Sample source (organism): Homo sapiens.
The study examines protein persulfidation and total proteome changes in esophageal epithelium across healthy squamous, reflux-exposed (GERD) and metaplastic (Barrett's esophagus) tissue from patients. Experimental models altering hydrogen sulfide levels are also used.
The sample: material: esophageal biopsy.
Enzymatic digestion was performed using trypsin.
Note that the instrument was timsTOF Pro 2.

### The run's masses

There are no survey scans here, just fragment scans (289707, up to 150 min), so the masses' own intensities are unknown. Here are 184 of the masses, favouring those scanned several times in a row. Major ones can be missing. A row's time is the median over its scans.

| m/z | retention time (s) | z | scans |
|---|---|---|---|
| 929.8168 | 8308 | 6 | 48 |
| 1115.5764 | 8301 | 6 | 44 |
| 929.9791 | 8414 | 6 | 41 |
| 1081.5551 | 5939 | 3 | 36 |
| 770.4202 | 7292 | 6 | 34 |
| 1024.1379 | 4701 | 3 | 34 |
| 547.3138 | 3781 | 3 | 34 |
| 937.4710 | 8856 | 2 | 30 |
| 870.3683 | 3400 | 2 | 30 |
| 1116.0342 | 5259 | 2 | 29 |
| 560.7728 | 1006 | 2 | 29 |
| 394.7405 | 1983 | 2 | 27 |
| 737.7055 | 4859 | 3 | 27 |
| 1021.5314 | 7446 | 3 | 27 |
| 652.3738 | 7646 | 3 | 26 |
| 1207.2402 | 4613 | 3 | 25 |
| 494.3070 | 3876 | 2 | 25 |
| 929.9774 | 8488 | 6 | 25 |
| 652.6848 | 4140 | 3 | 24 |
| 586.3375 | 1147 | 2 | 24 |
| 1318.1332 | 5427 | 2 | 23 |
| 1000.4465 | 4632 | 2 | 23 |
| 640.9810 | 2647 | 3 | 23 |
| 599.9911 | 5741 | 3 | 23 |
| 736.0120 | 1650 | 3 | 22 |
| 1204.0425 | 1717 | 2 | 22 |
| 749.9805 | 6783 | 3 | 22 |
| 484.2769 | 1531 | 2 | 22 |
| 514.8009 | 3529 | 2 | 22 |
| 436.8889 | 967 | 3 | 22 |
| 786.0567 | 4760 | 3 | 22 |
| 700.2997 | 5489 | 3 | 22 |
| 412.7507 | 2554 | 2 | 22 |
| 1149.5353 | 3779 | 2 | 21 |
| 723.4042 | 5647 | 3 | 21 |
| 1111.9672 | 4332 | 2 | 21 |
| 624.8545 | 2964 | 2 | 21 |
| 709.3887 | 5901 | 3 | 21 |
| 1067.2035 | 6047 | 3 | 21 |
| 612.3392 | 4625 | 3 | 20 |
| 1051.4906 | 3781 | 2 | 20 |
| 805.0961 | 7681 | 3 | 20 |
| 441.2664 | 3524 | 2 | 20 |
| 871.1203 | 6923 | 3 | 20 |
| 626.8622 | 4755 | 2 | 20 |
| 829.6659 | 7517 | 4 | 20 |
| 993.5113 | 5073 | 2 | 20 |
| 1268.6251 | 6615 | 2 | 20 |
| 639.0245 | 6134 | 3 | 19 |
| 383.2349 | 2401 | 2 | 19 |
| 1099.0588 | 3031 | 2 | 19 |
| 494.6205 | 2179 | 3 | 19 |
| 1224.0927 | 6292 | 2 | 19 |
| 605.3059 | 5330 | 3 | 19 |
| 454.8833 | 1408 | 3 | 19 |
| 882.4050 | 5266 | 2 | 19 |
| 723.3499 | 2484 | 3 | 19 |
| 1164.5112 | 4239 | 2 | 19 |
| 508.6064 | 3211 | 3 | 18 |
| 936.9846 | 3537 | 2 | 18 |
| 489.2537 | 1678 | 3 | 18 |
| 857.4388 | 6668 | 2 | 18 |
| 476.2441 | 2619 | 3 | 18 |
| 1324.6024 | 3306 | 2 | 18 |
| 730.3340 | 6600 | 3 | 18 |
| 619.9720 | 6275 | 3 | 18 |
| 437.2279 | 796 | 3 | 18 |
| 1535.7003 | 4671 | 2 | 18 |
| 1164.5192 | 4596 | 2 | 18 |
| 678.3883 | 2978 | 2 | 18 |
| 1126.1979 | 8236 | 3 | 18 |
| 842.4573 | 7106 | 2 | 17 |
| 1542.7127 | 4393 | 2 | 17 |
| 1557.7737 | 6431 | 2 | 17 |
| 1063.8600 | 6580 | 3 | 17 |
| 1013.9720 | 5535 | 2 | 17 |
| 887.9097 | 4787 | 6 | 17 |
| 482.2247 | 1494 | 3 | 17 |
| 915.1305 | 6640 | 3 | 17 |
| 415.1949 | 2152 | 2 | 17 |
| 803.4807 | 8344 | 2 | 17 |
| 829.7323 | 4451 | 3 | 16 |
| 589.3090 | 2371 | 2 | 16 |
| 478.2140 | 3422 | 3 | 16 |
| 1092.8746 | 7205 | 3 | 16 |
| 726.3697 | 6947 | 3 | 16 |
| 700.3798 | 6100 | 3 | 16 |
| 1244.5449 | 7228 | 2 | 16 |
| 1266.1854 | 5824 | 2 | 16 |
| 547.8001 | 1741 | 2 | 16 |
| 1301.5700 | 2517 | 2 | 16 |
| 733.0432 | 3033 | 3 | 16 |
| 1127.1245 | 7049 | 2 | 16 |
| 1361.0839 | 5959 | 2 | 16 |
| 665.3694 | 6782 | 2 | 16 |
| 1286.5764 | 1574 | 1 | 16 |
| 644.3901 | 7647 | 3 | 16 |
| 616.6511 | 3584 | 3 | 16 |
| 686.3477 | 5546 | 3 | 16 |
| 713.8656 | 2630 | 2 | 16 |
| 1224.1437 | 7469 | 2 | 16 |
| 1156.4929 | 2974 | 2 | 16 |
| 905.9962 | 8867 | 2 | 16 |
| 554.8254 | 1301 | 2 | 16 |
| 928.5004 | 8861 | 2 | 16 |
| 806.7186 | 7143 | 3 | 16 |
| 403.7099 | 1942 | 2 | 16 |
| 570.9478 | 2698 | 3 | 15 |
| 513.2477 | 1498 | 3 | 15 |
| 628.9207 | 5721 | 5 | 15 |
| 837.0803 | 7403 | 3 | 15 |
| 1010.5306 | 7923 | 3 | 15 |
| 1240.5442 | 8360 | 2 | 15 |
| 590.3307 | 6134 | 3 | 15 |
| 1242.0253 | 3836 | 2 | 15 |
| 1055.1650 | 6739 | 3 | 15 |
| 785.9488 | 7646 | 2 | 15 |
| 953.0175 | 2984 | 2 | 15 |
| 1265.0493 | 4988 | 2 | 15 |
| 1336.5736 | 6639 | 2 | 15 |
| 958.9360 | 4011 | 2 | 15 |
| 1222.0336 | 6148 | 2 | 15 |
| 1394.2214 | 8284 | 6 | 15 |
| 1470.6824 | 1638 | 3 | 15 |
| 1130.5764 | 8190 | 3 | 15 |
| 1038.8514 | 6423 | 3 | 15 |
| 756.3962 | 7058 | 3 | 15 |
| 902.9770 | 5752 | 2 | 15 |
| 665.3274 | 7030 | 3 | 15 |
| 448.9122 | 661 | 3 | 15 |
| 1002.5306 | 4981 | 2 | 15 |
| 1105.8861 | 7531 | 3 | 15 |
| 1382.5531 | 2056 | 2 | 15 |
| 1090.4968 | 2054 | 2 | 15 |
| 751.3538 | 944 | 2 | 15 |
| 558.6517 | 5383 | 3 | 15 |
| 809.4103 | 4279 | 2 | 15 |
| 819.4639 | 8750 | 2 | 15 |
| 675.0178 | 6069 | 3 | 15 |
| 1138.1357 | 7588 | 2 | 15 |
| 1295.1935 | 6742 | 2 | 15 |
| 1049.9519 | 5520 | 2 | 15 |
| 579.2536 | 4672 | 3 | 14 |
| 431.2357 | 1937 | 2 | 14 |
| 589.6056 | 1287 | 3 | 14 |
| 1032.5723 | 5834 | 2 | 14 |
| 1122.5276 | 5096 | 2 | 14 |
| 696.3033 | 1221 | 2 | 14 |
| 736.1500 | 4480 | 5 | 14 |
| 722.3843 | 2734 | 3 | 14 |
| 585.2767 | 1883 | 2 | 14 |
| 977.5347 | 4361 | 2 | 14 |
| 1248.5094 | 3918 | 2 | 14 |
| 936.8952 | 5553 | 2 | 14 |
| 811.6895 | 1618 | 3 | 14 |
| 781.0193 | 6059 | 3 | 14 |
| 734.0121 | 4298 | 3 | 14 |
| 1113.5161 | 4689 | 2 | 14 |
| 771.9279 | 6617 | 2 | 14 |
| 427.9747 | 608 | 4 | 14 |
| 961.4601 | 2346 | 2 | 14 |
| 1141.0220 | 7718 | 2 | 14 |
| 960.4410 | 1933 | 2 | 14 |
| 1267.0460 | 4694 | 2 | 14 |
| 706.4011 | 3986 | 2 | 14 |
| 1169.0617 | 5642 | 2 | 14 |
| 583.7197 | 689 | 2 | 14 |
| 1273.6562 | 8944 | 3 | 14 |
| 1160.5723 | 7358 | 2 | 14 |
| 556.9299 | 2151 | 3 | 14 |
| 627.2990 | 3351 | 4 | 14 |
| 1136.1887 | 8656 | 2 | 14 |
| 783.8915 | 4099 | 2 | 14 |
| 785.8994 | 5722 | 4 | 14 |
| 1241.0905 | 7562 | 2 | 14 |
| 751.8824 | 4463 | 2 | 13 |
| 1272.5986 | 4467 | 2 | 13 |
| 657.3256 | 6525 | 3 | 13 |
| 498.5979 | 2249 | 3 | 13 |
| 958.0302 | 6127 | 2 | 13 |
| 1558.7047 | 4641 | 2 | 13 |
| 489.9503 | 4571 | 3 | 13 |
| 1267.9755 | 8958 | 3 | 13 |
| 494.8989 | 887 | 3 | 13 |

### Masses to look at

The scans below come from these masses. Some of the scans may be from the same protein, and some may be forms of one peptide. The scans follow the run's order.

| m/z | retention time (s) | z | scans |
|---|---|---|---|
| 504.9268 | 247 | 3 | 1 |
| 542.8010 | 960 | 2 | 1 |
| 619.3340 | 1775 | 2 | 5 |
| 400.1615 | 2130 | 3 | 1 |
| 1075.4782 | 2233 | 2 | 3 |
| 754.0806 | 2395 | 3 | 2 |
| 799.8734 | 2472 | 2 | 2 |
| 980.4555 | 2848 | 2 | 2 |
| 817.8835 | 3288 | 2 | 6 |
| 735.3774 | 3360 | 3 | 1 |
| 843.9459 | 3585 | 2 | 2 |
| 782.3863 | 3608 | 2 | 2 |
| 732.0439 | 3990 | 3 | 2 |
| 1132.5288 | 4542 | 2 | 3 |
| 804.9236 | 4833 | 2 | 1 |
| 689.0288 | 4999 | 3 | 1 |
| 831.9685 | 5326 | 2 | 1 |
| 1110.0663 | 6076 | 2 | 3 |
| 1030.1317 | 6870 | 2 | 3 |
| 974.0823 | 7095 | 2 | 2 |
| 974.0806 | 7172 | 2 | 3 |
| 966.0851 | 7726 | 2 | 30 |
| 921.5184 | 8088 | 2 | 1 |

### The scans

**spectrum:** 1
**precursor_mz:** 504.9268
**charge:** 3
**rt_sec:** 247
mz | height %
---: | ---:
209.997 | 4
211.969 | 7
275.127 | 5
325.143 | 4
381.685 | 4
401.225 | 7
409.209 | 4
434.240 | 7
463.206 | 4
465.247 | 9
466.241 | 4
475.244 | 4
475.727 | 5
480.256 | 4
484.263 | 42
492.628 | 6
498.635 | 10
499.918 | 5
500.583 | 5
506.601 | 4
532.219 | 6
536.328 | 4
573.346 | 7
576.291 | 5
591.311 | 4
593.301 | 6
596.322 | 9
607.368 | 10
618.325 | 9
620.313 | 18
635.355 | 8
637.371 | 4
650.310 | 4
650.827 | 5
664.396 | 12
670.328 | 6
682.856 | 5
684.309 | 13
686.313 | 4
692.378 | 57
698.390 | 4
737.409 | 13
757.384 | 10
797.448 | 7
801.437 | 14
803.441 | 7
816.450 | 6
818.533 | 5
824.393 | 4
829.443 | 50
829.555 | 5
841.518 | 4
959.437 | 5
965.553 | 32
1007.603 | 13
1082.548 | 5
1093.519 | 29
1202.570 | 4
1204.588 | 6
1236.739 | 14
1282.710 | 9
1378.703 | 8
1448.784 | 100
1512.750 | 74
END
Proposed sequence: GRPGPVAGHHQM[+15.9949]PR
Certainty: 0.90
From: Protein transport protein Sec31A (SEC31A, O94979)
What each peak is: 465.247 b(5), 475.244 b(10)-NH3++, 618.325 b(7)-NH3, 635.355 b(7), 650.310 y(12)++, 684.309 y(5), 692.378 b(8), 801.437 a(9), 829.443 b(9), 1202.570 y(11), 1512.750 precursor

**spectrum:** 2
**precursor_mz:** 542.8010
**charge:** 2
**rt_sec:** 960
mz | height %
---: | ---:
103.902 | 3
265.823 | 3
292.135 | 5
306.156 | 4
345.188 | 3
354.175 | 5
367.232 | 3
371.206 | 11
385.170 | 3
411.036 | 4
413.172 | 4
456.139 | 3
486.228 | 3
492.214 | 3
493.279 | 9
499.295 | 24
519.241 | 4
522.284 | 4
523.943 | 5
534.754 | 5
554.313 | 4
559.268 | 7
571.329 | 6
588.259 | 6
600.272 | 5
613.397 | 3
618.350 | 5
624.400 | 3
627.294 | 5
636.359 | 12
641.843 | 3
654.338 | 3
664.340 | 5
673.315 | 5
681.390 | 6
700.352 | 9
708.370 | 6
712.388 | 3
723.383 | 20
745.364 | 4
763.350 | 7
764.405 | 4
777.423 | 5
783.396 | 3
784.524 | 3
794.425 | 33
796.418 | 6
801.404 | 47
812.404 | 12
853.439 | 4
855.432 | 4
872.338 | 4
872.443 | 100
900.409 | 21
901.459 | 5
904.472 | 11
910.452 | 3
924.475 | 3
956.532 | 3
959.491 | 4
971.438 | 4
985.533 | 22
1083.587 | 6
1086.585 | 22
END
Proposed sequence: VLATETVSHK
Certainty: 0.99
From: RNA ligase 1 (RLIG1, Q8N999)
What each peak is: 354.175 y(3)-NH3, 367.232 b(4)-H2O, 371.206 y(3), 493.279 y(9)++, 571.329 y(5), 700.352 y(6), 783.396 y(7)-H2O, 801.404 y(7), 855.432 y(8)-NH3, 872.443 y(8), 985.533 y(9)

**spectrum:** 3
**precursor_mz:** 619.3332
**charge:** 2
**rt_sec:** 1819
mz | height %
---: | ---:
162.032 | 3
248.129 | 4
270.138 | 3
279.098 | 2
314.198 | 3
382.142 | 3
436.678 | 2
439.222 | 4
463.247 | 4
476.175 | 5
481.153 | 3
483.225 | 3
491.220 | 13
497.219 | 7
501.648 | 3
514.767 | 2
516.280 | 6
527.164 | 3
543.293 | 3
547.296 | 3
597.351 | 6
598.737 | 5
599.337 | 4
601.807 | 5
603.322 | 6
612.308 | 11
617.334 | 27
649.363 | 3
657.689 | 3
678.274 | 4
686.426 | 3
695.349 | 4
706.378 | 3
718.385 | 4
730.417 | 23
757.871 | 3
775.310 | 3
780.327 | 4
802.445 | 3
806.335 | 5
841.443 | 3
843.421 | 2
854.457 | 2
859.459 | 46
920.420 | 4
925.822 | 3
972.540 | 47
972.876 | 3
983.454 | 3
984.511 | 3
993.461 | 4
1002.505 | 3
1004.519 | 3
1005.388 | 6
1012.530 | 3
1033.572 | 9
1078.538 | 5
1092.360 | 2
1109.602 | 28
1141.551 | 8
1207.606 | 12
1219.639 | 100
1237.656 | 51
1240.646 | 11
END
Proposed sequence: QHLEITGGQVR
Certainty: 0.99
From: Glutamine--tRNA ligase (QARS1, P47897)
What each peak is: 491.220 b(4)-NH3, 603.322 b(5)-H2O, 617.334 y(6), 730.417 y(7), 841.443 y(8)-H2O, 859.459 y(8), 972.540 y(9), 1109.602 y(10), 1237.656 precursor

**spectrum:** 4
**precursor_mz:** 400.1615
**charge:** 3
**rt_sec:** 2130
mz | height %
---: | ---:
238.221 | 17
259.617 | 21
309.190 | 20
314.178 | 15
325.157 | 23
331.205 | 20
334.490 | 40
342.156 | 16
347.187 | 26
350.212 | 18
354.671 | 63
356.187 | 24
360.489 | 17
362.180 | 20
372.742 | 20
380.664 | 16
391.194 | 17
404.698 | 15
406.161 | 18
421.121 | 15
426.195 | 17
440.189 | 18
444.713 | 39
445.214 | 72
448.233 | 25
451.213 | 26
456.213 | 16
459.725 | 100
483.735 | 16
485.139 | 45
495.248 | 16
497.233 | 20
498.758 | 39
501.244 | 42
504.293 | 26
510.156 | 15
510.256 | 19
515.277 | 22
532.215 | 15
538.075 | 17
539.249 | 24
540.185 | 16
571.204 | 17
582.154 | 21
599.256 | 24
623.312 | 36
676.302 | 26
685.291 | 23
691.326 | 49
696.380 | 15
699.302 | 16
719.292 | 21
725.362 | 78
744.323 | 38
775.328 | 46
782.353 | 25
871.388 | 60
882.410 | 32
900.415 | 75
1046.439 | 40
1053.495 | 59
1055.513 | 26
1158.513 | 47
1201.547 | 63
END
Proposed sequence: unknown

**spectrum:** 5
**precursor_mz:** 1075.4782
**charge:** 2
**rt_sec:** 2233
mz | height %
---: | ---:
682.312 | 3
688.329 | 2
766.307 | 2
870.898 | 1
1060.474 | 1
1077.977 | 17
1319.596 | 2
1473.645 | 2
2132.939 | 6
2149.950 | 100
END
Proposed sequence: LDGESSELQEQM[+15.9949]VEQQQR
Certainty: 0.60
From: Myosin-14 (MYH14, Q7Z406), if the peptide is right
What each peak is: 688.329 y(5), 1319.596 y(10)

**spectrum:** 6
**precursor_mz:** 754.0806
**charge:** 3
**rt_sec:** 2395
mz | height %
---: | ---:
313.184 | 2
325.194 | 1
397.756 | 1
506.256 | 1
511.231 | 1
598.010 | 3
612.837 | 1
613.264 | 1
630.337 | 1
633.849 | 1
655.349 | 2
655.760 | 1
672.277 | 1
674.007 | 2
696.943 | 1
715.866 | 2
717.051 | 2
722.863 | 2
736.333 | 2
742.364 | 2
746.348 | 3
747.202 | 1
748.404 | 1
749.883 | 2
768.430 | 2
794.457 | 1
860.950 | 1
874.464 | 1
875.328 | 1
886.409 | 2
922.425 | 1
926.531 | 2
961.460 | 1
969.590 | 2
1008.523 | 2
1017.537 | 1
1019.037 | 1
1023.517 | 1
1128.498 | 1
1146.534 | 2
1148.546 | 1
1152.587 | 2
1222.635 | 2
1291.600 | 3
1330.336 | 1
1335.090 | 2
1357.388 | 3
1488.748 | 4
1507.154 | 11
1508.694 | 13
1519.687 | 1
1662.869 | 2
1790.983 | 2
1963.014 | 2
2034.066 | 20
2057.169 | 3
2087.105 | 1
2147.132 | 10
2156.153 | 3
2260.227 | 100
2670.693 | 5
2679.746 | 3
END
Proposed sequence: IIAGDKEVVIAQNDKHTGPVR
Certainty: 0.90
From: Protein transport protein Sec31A (SEC31A, O94979)
What each peak is: 748.404 precursor-NH3+++, 794.457 y(7), 1008.523 y(19)-H2O++, 1017.537 y(19)++, 1023.517 y(9), 1222.635 y(11), 1662.869 y(15), 1790.983 y(16), 1963.014 y(18), 2034.066 y(19), 2147.132 y(20), 2260.227 precursor

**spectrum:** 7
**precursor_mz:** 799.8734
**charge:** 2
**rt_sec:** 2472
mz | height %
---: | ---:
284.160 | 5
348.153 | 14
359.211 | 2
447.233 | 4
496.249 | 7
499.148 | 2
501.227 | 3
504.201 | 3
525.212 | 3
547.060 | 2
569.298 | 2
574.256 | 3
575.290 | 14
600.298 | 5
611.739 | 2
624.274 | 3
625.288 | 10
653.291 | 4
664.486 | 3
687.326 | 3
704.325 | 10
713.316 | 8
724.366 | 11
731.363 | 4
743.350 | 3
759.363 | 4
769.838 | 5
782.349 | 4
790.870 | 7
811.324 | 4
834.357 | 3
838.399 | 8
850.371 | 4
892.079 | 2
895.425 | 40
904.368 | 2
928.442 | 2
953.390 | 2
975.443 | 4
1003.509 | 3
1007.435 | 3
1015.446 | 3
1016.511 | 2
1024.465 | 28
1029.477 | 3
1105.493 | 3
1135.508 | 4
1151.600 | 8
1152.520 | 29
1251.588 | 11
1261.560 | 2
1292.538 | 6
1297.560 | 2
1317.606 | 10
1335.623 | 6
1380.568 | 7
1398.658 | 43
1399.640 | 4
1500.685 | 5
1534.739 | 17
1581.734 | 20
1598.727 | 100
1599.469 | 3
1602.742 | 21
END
Proposed sequence: TVM[+15.9949]VQEGNVESAYR
Certainty: 0.99
From: Small ribosomal subunit protein bS21m (MRPS21, P82921)
What each peak is: 284.160 b(3)-CH4SO, 348.153 b(3), 447.233 b(4), 496.249 y(4), 575.290 b(5), 625.288 y(5), 704.325 b(6), 724.366 y(6), 743.350 b(7)-H2O, 790.870 precursor-H2O++, 838.399 y(7), 895.425 y(8), 1007.435 y(9)-NH3, 1024.465 y(9), 1135.508 y(10)-NH3, 1152.520 y(10), 1251.588 y(11), 1261.560 b(12), 1398.658 y(12)

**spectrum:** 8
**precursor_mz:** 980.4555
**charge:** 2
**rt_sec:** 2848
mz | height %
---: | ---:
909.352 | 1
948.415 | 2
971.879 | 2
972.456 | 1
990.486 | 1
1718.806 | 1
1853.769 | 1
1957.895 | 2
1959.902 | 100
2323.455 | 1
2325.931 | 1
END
Proposed sequence: GPSAGGGPGSGTSPQVEW[+3.9949]TAR
Certainty: 0.35
From: Myosin-14 (MYH14, Q7Z406), if the peptide is right
What each peak is: 990.486 y(8), 1718.806 y(18)

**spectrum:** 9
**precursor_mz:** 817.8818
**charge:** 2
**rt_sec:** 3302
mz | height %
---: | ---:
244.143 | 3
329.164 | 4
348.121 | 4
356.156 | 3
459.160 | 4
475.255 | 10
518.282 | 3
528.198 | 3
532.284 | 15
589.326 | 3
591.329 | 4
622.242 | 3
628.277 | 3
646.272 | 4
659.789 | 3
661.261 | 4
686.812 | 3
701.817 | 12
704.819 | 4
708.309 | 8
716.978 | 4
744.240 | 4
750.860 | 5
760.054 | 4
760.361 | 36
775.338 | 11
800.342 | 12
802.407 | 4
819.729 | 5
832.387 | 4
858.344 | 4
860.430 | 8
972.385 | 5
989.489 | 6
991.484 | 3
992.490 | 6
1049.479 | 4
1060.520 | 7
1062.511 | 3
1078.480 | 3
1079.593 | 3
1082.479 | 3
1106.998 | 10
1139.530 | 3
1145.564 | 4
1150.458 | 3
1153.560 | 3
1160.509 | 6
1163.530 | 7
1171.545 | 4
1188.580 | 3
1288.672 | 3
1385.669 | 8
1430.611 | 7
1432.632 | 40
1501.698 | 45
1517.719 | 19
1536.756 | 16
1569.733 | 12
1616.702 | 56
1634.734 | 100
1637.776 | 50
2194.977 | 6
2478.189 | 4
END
Proposed sequence: EAM[+15.9949]VQAEEAAAEITR
Certainty: 0.90
From: Nucleolar protein 56 (NOP56, O00567)
What each peak is: 348.121 b(3), 589.326 y(5), 628.277 b(6)-H2O, 775.338 b(7), 989.489 y(9), 1060.520 y(10), 1171.545 y(11)-NH3, 1188.580 y(11)

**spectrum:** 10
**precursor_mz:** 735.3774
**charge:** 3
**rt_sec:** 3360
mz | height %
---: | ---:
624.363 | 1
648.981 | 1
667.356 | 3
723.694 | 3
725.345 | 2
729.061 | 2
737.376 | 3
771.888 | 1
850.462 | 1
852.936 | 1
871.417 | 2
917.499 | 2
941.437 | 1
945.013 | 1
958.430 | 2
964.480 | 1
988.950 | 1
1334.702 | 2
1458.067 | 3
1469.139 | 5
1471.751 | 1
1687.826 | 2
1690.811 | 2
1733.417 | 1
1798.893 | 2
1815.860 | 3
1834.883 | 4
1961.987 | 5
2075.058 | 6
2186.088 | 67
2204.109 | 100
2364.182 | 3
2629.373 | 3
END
Proposed sequence: ELKEQQDSPGNKDFLQSLK
Certainty: 0.90
From: Alpha-2-antiplasmin (SERPINF2, P08697)
What each peak is: 667.356 y(12)++, 850.462 y(7), 852.936 y(15)++, 871.417 b(7), 941.437 b(8)-NH3, 958.430 b(8), 1687.826 y(15)-NH3, 1815.860 y(16)-H2O, 1961.987 y(17), 2075.058 y(18), 2204.109 precursor

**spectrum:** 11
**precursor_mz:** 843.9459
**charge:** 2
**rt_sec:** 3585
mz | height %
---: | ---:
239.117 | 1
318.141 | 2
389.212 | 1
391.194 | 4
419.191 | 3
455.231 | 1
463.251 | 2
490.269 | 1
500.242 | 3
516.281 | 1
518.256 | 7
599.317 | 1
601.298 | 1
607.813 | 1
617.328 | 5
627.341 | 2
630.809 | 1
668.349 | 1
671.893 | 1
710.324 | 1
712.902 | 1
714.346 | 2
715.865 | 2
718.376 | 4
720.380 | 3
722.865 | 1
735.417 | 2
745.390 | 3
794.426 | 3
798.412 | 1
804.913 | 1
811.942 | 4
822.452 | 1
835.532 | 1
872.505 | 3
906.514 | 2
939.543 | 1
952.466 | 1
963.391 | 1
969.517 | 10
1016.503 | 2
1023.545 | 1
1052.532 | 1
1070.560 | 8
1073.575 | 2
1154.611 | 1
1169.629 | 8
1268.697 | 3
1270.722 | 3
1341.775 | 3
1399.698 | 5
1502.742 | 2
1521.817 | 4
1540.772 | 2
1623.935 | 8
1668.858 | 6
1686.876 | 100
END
Proposed sequence: TPGYVVTPHTM[+15.9949]NLLK
Certainty: 0.99
From: Glutamine--tRNA ligase (QARS1, P47897)
What each peak is: 318.141 internal-PGY, 391.194 a(4), 419.191 b(4), 463.251 internal-YVVT, 500.242 b(5)-H2O, 516.281 internal-PGYVV, 518.256 b(5), 599.317 b(6)-H2O, 617.328 b(6), 710.324 internal-PHTM[+15.9949]NL, 714.346 b(13)++, 718.376 b(7), 811.942 precursor-CH4SO++, 969.517 y(8), 1070.560 y(9), 1169.629 y(10), 1268.697 y(11), 1540.772 b(14), 1686.876 precursor

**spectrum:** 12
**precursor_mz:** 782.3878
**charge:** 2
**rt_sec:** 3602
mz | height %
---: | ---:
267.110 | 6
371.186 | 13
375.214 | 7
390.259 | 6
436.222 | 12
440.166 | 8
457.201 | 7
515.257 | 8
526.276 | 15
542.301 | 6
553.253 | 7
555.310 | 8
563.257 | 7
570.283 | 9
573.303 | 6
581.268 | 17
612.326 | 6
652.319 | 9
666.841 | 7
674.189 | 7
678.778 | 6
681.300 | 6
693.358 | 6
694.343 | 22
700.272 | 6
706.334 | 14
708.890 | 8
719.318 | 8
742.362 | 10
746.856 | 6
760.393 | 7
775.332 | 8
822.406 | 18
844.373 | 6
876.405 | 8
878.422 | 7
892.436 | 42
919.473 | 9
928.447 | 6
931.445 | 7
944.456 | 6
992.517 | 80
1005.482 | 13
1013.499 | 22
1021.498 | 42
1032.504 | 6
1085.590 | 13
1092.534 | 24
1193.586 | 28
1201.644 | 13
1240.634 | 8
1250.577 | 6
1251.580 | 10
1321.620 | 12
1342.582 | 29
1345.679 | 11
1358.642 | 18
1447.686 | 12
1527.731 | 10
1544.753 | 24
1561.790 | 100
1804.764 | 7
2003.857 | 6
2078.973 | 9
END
Proposed sequence: ELQTAQAQLSEW[+3.9949]R
Certainty: 0.85
From: Myosin-14 (MYH14, Q7Z406)
What each peak is: 371.186 b(3), 563.257 y(4)-H2O, 581.268 y(4), 652.319 y(11)-H2O++, 694.343 y(5), 742.362 b(7), 822.406 y(6), 876.405 y(7)-NH3, 1021.498 y(8), 1092.534 y(9), 1193.586 y(10), 1321.620 y(11)

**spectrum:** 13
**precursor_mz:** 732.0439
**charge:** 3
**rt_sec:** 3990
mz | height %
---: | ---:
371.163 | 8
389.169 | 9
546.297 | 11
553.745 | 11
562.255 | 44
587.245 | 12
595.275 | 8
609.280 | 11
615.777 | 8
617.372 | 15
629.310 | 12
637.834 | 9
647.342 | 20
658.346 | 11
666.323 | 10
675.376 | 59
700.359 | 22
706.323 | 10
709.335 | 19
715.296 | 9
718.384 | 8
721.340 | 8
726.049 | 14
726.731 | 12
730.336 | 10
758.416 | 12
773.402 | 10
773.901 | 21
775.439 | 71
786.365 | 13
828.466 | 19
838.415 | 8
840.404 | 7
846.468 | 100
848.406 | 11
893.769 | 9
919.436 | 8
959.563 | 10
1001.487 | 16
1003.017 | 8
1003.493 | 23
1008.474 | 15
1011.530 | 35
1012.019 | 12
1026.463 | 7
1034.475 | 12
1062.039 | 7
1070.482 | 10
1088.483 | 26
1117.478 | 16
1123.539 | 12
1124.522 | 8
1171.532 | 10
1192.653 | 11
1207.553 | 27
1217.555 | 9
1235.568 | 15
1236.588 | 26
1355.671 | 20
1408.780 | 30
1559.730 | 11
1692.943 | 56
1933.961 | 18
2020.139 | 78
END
Proposed sequence: ATSEIFHSQSFLATGSNLRK
Certainty: 0.99
From: Septin-10 (SEPTIN10, Q9P0V9)
What each peak is: 371.163 b(4)-H2O, 389.169 b(4), 609.280 b(11)-H2O++, 617.372 y(5), 666.323 b(12)-NH3++, 726.049 precursor-H2O+++, 758.416 y(7)-NH3, 773.402 y(14)++, 775.439 y(7), 786.365 b(7), 828.466 y(8)-H2O, 838.415 y(15)-NH3++, 846.468 y(8), 959.563 y(9), 1001.487 b(9), 1003.017 y(18)-NH3++, 1011.530 y(18)++, 1062.039 y(19)++, 1070.482 b(10)-H2O, 1088.483 b(10), 1217.555 b(11)-H2O, 1235.568 b(11), 1408.780 y(13), 1559.730 b(15)-H2O

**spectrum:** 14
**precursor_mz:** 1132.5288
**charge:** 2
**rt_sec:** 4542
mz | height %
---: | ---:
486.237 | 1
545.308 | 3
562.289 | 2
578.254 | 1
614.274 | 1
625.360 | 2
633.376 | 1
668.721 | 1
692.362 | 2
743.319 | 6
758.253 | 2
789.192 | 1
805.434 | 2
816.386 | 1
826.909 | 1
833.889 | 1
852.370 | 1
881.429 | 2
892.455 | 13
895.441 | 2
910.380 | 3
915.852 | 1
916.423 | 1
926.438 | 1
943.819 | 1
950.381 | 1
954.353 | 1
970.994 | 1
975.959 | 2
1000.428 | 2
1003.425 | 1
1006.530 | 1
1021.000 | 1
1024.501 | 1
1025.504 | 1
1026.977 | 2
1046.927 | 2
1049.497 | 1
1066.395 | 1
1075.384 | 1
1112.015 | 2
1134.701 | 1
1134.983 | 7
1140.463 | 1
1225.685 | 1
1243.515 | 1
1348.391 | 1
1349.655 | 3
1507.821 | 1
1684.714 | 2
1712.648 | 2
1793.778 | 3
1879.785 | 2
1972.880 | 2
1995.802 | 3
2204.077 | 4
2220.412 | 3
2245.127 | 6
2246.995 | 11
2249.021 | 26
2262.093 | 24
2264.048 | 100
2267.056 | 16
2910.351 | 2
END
Proposed sequence: DVVENGETADQTLSLM[+15.9949]EQLR
Certainty: 0.90
From: Glutamine--tRNA ligase (QARS1, P47897)
What each peak is: 545.308 y(4), 614.274 b(6), 743.319 b(7), 805.434 y(6), 892.455 y(7), 975.959 y(17)++, 1025.504 y(18)++, 1140.463 b(11)-H2O, 1349.655 y(11)

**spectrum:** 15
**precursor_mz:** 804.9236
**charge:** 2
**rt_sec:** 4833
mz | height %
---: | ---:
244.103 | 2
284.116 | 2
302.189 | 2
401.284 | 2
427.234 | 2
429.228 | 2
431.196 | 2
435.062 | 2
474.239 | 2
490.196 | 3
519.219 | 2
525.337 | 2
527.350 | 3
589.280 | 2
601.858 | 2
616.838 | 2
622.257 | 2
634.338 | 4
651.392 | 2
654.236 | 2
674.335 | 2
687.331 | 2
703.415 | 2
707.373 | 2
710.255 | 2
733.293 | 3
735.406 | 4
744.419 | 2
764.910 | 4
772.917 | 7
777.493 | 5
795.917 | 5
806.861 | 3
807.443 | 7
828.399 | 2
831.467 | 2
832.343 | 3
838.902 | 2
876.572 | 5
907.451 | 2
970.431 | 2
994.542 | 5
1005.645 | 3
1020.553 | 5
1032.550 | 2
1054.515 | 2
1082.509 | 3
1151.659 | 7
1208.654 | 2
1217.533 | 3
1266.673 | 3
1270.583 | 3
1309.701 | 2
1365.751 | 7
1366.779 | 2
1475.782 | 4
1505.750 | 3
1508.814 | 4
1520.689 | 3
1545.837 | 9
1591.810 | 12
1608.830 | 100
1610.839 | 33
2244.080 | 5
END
Proposed sequence: NEVDM[+15.9949]QVLHLLGPK
Certainty: 0.90
From: Glutamine--tRNA ligase (QARS1, P47897)
What each peak is: 527.350 y(5), 589.280 b(10)-H2O++, 674.335 b(12)-H2O++, 733.293 b(6), 772.917 precursor-CH4SO++, 777.493 y(7), 795.917 precursor-H2O++, 832.343 b(7), 876.572 y(8), 1082.509 b(9), 1151.659 y(10), 1266.673 y(11), 1365.751 y(12), 1608.830 precursor

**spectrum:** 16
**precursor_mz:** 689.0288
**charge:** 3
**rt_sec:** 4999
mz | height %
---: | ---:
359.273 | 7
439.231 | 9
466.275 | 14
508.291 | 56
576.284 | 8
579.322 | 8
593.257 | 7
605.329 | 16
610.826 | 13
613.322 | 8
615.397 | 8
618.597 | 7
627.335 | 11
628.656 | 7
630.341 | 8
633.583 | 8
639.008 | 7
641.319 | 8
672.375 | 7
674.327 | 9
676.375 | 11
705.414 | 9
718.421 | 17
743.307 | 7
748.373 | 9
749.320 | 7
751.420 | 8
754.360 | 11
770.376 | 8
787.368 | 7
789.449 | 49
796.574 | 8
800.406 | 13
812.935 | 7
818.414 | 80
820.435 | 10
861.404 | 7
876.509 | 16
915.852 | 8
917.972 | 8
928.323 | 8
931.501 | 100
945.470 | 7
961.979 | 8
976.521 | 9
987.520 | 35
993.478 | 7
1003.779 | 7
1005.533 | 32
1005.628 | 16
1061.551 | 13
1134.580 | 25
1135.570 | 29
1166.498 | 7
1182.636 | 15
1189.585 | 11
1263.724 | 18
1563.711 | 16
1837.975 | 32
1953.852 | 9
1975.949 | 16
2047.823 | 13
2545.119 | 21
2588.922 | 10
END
Proposed sequence: GTHVLPIASEELEGEGSVLK
Certainty: 0.90
From: Grainyhead-like protein 1 homolog (GRHL1, Q9NZI5)
What each peak is: 508.291 b(5), 605.329 b(6), 674.327 y(13)++, 718.421 b(7), 789.449 b(8), 800.406 y(8)-H2O, 818.414 y(8), 876.509 b(9), 931.501 y(9), 945.470 y(18)-NH3++, 987.520 b(10)-H2O, 1005.533 b(10), 1134.580 b(11), 1189.585 y(11)

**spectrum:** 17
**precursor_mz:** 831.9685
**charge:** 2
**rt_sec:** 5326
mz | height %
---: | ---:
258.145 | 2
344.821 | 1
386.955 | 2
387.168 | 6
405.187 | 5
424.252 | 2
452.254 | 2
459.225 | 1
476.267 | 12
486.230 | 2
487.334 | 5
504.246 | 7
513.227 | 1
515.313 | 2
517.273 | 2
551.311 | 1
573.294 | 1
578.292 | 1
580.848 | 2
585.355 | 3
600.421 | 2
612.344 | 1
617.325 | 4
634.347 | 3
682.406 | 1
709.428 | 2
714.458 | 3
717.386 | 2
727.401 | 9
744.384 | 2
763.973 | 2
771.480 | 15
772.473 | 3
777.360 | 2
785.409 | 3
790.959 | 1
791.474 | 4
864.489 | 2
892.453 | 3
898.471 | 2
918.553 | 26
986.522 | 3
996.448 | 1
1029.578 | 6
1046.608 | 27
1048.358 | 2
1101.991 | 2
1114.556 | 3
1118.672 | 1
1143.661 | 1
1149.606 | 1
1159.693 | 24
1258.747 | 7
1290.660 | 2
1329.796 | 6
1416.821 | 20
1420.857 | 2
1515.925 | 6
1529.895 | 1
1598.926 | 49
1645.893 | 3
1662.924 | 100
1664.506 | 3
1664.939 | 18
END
Proposed sequence: M[+15.9949]VSAVLQFGNIALKR
Certainty: 0.99
From: Myosin-14 (MYH14, Q7Z406)
What each peak is: 258.145 internal-VSA, 387.168 b(4)-H2O, 405.187 b(4), 486.230 b(5)-H2O, 487.334 y(4), 504.246 b(5), 600.421 y(5), 617.325 b(6), 714.458 y(6), 771.480 y(7), 892.453 b(8), 918.553 y(8), 1029.578 y(9)-NH3, 1046.608 y(9), 1159.693 y(10), 1258.747 y(11), 1329.796 y(12), 1416.821 y(13), 1515.925 y(14), 1662.924 precursor

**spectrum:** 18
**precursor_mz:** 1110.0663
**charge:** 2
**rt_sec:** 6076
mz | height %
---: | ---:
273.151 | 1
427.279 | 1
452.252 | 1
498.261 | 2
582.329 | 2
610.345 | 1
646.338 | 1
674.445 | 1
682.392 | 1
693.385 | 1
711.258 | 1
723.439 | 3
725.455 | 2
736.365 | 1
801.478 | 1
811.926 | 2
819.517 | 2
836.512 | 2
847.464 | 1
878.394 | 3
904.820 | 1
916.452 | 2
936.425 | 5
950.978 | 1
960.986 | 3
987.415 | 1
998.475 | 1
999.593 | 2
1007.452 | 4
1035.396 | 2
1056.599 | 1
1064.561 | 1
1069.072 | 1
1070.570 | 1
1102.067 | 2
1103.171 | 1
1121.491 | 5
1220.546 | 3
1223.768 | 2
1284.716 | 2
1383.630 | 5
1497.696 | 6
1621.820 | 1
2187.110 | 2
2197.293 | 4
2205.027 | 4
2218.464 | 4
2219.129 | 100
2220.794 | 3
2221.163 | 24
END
Proposed sequence: IGQPTLLLYVDAGPETM[+15.9949]TQR
Certainty: 0.90
From: Adenylate kinase isoenzyme 1 (AK1, P00568)
What each peak is: 610.345 b(6), 723.439 b(7), 836.512 b(8), 878.394 y(7), 960.986 y(17)++, 999.593 b(9), 1121.491 y(10), 1220.546 y(11), 1284.716 b(12), 1383.630 y(12), 2219.129 precursor

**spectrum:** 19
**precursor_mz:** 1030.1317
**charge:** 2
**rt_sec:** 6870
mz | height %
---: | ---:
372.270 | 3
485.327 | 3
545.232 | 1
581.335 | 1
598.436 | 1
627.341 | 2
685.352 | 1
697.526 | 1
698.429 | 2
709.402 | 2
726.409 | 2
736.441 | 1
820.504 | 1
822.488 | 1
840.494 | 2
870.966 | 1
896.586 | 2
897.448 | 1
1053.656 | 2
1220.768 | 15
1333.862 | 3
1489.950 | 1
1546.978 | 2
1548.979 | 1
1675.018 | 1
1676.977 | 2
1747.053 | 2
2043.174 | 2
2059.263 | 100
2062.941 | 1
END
Proposed sequence: VTIAQGGVLPNIQAVLLPKK
Certainty: 0.90
From: Histone H2A type 1-D (H2AC7, P20671) (or a close relative)
What each peak is: 598.436 y(5), 627.341 b(7), 709.402 b(8)-NH3, 726.409 b(8), 822.488 b(9)-NH3, 896.586 y(8), 1220.768 y(11), 1333.862 y(12), 1489.950 y(14), 1546.978 y(15), 1675.018 y(16), 2059.263 precursor

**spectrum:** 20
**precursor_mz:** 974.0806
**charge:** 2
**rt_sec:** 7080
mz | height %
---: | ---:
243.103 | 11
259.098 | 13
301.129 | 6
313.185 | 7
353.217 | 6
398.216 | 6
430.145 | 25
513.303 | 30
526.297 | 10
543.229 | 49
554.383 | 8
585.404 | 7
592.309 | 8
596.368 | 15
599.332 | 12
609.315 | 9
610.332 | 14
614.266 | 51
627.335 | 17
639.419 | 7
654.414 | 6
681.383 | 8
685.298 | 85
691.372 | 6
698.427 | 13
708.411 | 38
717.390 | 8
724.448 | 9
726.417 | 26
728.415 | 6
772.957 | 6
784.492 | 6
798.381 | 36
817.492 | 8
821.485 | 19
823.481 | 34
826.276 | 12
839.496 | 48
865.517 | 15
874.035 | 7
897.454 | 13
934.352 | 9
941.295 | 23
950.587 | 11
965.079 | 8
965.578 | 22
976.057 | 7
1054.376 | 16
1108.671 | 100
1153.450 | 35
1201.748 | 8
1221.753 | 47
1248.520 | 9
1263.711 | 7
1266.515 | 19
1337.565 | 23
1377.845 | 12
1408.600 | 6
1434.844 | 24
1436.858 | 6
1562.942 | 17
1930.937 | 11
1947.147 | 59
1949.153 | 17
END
Against scan 19, this peptide measures about 112.10 Da lighter. Shared peaks include scan 19's b(7) and b(8). Moved by the same mass: that scan's y(8) to 784.492 (y(7) here), y(11) to 1108.671 (y(10) here), y(12) to 1221.753 (y(11) here), y(14) to 1377.845 (y(13) here), y(16) to 1562.942 (y(15) here).
Proposed sequence: VTIAQGGVLPNIQAVLLP[+15.9949]K
Certainty: 0.60
From: Histone H2A type 1-D (H2AC7, P20671) (or a close relative), if the peptide is right
What each peak is: 313.185 internal-IAQ, 513.303 b(5), 585.404 y(5), 627.335 b(7), 639.419 y(6)-NH3, 708.411 b(8)-H2O, 726.417 b(8), 784.492 y(7), 817.492 y(16)++, 821.485 b(9)-H2O, 839.496 b(9), 865.517 y(17)-NH3++, 874.035 y(17)++, 965.079 precursor-H2O++, 965.578 precursor-NH3++, 1108.671 y(10), 1221.753 y(11), 1377.845 y(13), 1434.844 y(14), 1562.942 y(15)

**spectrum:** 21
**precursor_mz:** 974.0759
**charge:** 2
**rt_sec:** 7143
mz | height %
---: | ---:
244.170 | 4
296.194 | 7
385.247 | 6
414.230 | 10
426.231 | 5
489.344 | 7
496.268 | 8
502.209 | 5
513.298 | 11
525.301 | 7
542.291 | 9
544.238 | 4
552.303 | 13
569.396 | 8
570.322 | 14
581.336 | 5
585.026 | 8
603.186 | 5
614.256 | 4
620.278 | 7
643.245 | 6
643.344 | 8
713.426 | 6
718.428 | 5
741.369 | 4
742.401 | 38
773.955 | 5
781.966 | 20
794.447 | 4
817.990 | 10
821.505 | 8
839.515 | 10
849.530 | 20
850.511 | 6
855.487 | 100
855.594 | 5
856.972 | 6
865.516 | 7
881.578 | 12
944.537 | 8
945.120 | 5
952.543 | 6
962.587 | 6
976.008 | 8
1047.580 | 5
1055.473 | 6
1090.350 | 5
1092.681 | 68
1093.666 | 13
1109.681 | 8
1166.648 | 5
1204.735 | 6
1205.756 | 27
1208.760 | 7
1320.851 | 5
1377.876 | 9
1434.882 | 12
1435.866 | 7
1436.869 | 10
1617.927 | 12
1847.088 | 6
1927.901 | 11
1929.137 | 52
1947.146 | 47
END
Proposed sequence: unidentified

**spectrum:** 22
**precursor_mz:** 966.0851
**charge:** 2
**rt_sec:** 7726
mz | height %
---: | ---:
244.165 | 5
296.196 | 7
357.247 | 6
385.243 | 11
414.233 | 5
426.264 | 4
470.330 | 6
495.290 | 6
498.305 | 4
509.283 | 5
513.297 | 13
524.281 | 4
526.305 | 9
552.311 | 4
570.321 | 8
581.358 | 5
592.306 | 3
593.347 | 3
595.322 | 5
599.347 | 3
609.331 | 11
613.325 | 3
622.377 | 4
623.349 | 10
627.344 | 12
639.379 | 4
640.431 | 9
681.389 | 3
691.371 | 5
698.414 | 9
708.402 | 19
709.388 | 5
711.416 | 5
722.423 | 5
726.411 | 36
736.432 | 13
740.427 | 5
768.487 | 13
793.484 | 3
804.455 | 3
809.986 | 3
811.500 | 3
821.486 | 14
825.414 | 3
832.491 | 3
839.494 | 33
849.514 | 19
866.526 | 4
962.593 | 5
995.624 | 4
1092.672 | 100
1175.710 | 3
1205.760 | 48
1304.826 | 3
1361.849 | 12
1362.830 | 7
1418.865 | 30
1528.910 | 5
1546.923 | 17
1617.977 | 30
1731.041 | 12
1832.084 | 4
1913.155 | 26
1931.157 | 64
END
Compared with scan 19, this peptide measures about 128.09 Da lighter. Shared peaks include scan 19's b(7) and b(8). Shifted by that mass: scan 19's y(8) to 768.487 (y(7) here), y(11) to 1092.672 (y(10) here), y(12) to 1205.760 (y(11) here), y(14) to 1361.849 (y(13) here), y(15) to 1418.865 (y(14) here).
Proposed sequence: VTIAQGGVLPNIQAVLLPK
Certainty: 0.99
From: Histone H2A type 1-D (H2AC7, P20671) (or a close relative)
What each peak is: 244.165 y(2), 296.196 b(3)-H2O, 357.247 y(3), 385.243 b(4), 414.233 internal-TIAQ, 470.330 y(4), 495.290 b(5)-H2O, 498.305 y(9)++, 513.297 b(5), 524.281 internal-PNIQA, 552.311 b(6)-H2O, 570.321 b(6), 599.347 a(7), 609.331 b(7)-H2O, 623.349 internal-PNIQAV, 627.344 b(7), 640.431 y(6), 698.414 a(8), 708.402 b(8)-H2O, 709.388 b(8)-NH3, 726.411 b(8), 768.487 y(7), 811.500 a(9), 821.486 b(9)-H2O, 839.494 b(9), 995.624 y(9), 1092.672 y(10), 1205.760 y(11), 1304.826 y(12), 1361.849 y(13), 1418.865 y(14), 1546.923 y(15), 1617.977 y(16), 1731.041 y(17), 1832.084 y(18), 1931.157 precursor

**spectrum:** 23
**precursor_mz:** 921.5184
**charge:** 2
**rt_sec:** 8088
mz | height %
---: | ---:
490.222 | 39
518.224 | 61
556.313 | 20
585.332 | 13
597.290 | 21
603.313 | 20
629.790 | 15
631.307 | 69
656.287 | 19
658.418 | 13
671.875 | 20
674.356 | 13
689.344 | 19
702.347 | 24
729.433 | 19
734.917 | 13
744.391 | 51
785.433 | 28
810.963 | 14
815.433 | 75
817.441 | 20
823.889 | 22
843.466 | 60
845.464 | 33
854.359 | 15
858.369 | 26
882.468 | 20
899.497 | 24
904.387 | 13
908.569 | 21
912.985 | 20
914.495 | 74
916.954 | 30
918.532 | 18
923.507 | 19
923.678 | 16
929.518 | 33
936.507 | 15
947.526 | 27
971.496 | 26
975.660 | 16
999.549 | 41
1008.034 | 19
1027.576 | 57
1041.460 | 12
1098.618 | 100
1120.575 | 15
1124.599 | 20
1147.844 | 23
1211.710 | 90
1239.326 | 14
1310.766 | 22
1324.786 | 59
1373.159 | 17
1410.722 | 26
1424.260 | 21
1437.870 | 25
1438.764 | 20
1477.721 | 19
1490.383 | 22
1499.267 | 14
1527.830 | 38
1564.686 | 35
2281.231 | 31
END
Proposed sequence: M[+15.9949]ADAIILAIAGGQELLAR
Certainty: 0.90
From: Protein transport protein Sec31A (SEC31A, O94979)
What each peak is: 518.224 b(5), 603.313 a(6), 631.307 b(6), 744.391 b(7), 815.433 b(8), 843.466 y(8), 912.985 precursor-NH3++, 914.495 y(9), 999.549 b(10), 1027.576 y(10), 1098.618 y(11), 1211.710 y(12), 1324.786 y(13), 1437.870 y(14)

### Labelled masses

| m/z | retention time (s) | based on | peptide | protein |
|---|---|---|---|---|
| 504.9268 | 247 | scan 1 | GRPGPVAGHHQM[+15.9949]PR | SEC31A |
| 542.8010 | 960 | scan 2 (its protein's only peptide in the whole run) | VLATETVSHK | RLIG1 (rests on one peptide) |
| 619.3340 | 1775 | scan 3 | QHLEITGGQVR | QARS1 |
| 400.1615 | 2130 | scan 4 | unlabelled | - |
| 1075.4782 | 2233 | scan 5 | LDGESSELQEQM[+15.9949]VEQQQR (uncertain) | MYH14, if the peptide is right |
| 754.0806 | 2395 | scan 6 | IIAGDKEVVIAQNDKHTGPVR | SEC31A |
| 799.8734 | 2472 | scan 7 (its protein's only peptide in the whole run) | TVM[+15.9949]VQEGNVESAYR | MRPS21 (rests on one peptide) |
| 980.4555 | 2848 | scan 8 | GPSAGGGPGSGTSPQVEW[+3.9949]TAR (only a guess) | MYH14, if the peptide is right |
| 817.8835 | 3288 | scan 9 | EAM[+15.9949]VQAEEAAAEITR | NOP56 |
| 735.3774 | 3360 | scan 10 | ELKEQQDSPGNKDFLQSLK | SERPINF2 |
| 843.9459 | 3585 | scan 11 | TPGYVVTPHTM[+15.9949]NLLK | QARS1 |
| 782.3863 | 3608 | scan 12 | ELQTAQAQLSEW[+3.9949]R | MYH14 |
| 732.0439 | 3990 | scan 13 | ATSEIFHSQSFLATGSNLRK | SEPTIN10 |
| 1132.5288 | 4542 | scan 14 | DVVENGETADQTLSLM[+15.9949]EQLR | QARS1 |
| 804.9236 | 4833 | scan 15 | NEVDM[+15.9949]QVLHLLGPK | QARS1 |
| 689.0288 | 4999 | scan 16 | GTHVLPIASEELEGEGSVLK | GRHL1 |
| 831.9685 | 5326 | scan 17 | M[+15.9949]VSAVLQFGNIALKR | MYH14 |
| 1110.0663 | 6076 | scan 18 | IGQPTLLLYVDAGPETM[+15.9949]TQR | AK1 |
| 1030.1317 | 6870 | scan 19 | VTIAQGGVLPNIQAVLLPKK | H2AC7 (or a close relative) |
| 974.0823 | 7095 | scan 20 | VTIAQGGVLPNIQAVLLP[+15.9949]K (uncertain) | H2AC7 (or a close relative), if the peptide is right |
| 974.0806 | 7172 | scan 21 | unlabelled | - |
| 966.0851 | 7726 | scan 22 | VTIAQGGVLPNIQAVLLPK | H2AC7 (or a close relative) |
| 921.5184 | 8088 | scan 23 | M[+15.9949]ADAIILAIAGGQELLAR | SEC31A |

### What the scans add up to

- Scans 1, 6 and 23: 3 peptides of Protein transport protein Sec31A (SEC31A, O94979). These scans cover residues 106-126, 595-612 and 812-825 of its 1220 residues.
- Scans 3, 11, 14 and 15: 4 peptides of Glutamine--tRNA ligase (QARS1, P47897). These scans cover residues 167-180, 206-225 and 240-265 of its 775 residues.
- Scans 12 and 17: 2 peptides of Myosin-14 (MYH14, Q7Z406). These scans cover residues 368-382 and 1382-1394 of its 1995 residues. Scans 5 and 8 may belong here too.
- Scans 19 and 22: 2 peptides of Histone H2A type 1-D (H2AC7, P20671). These scans cover residues 101-120 of its 130 residues. Each could also come from a close relative. Scan 20 may belong here too.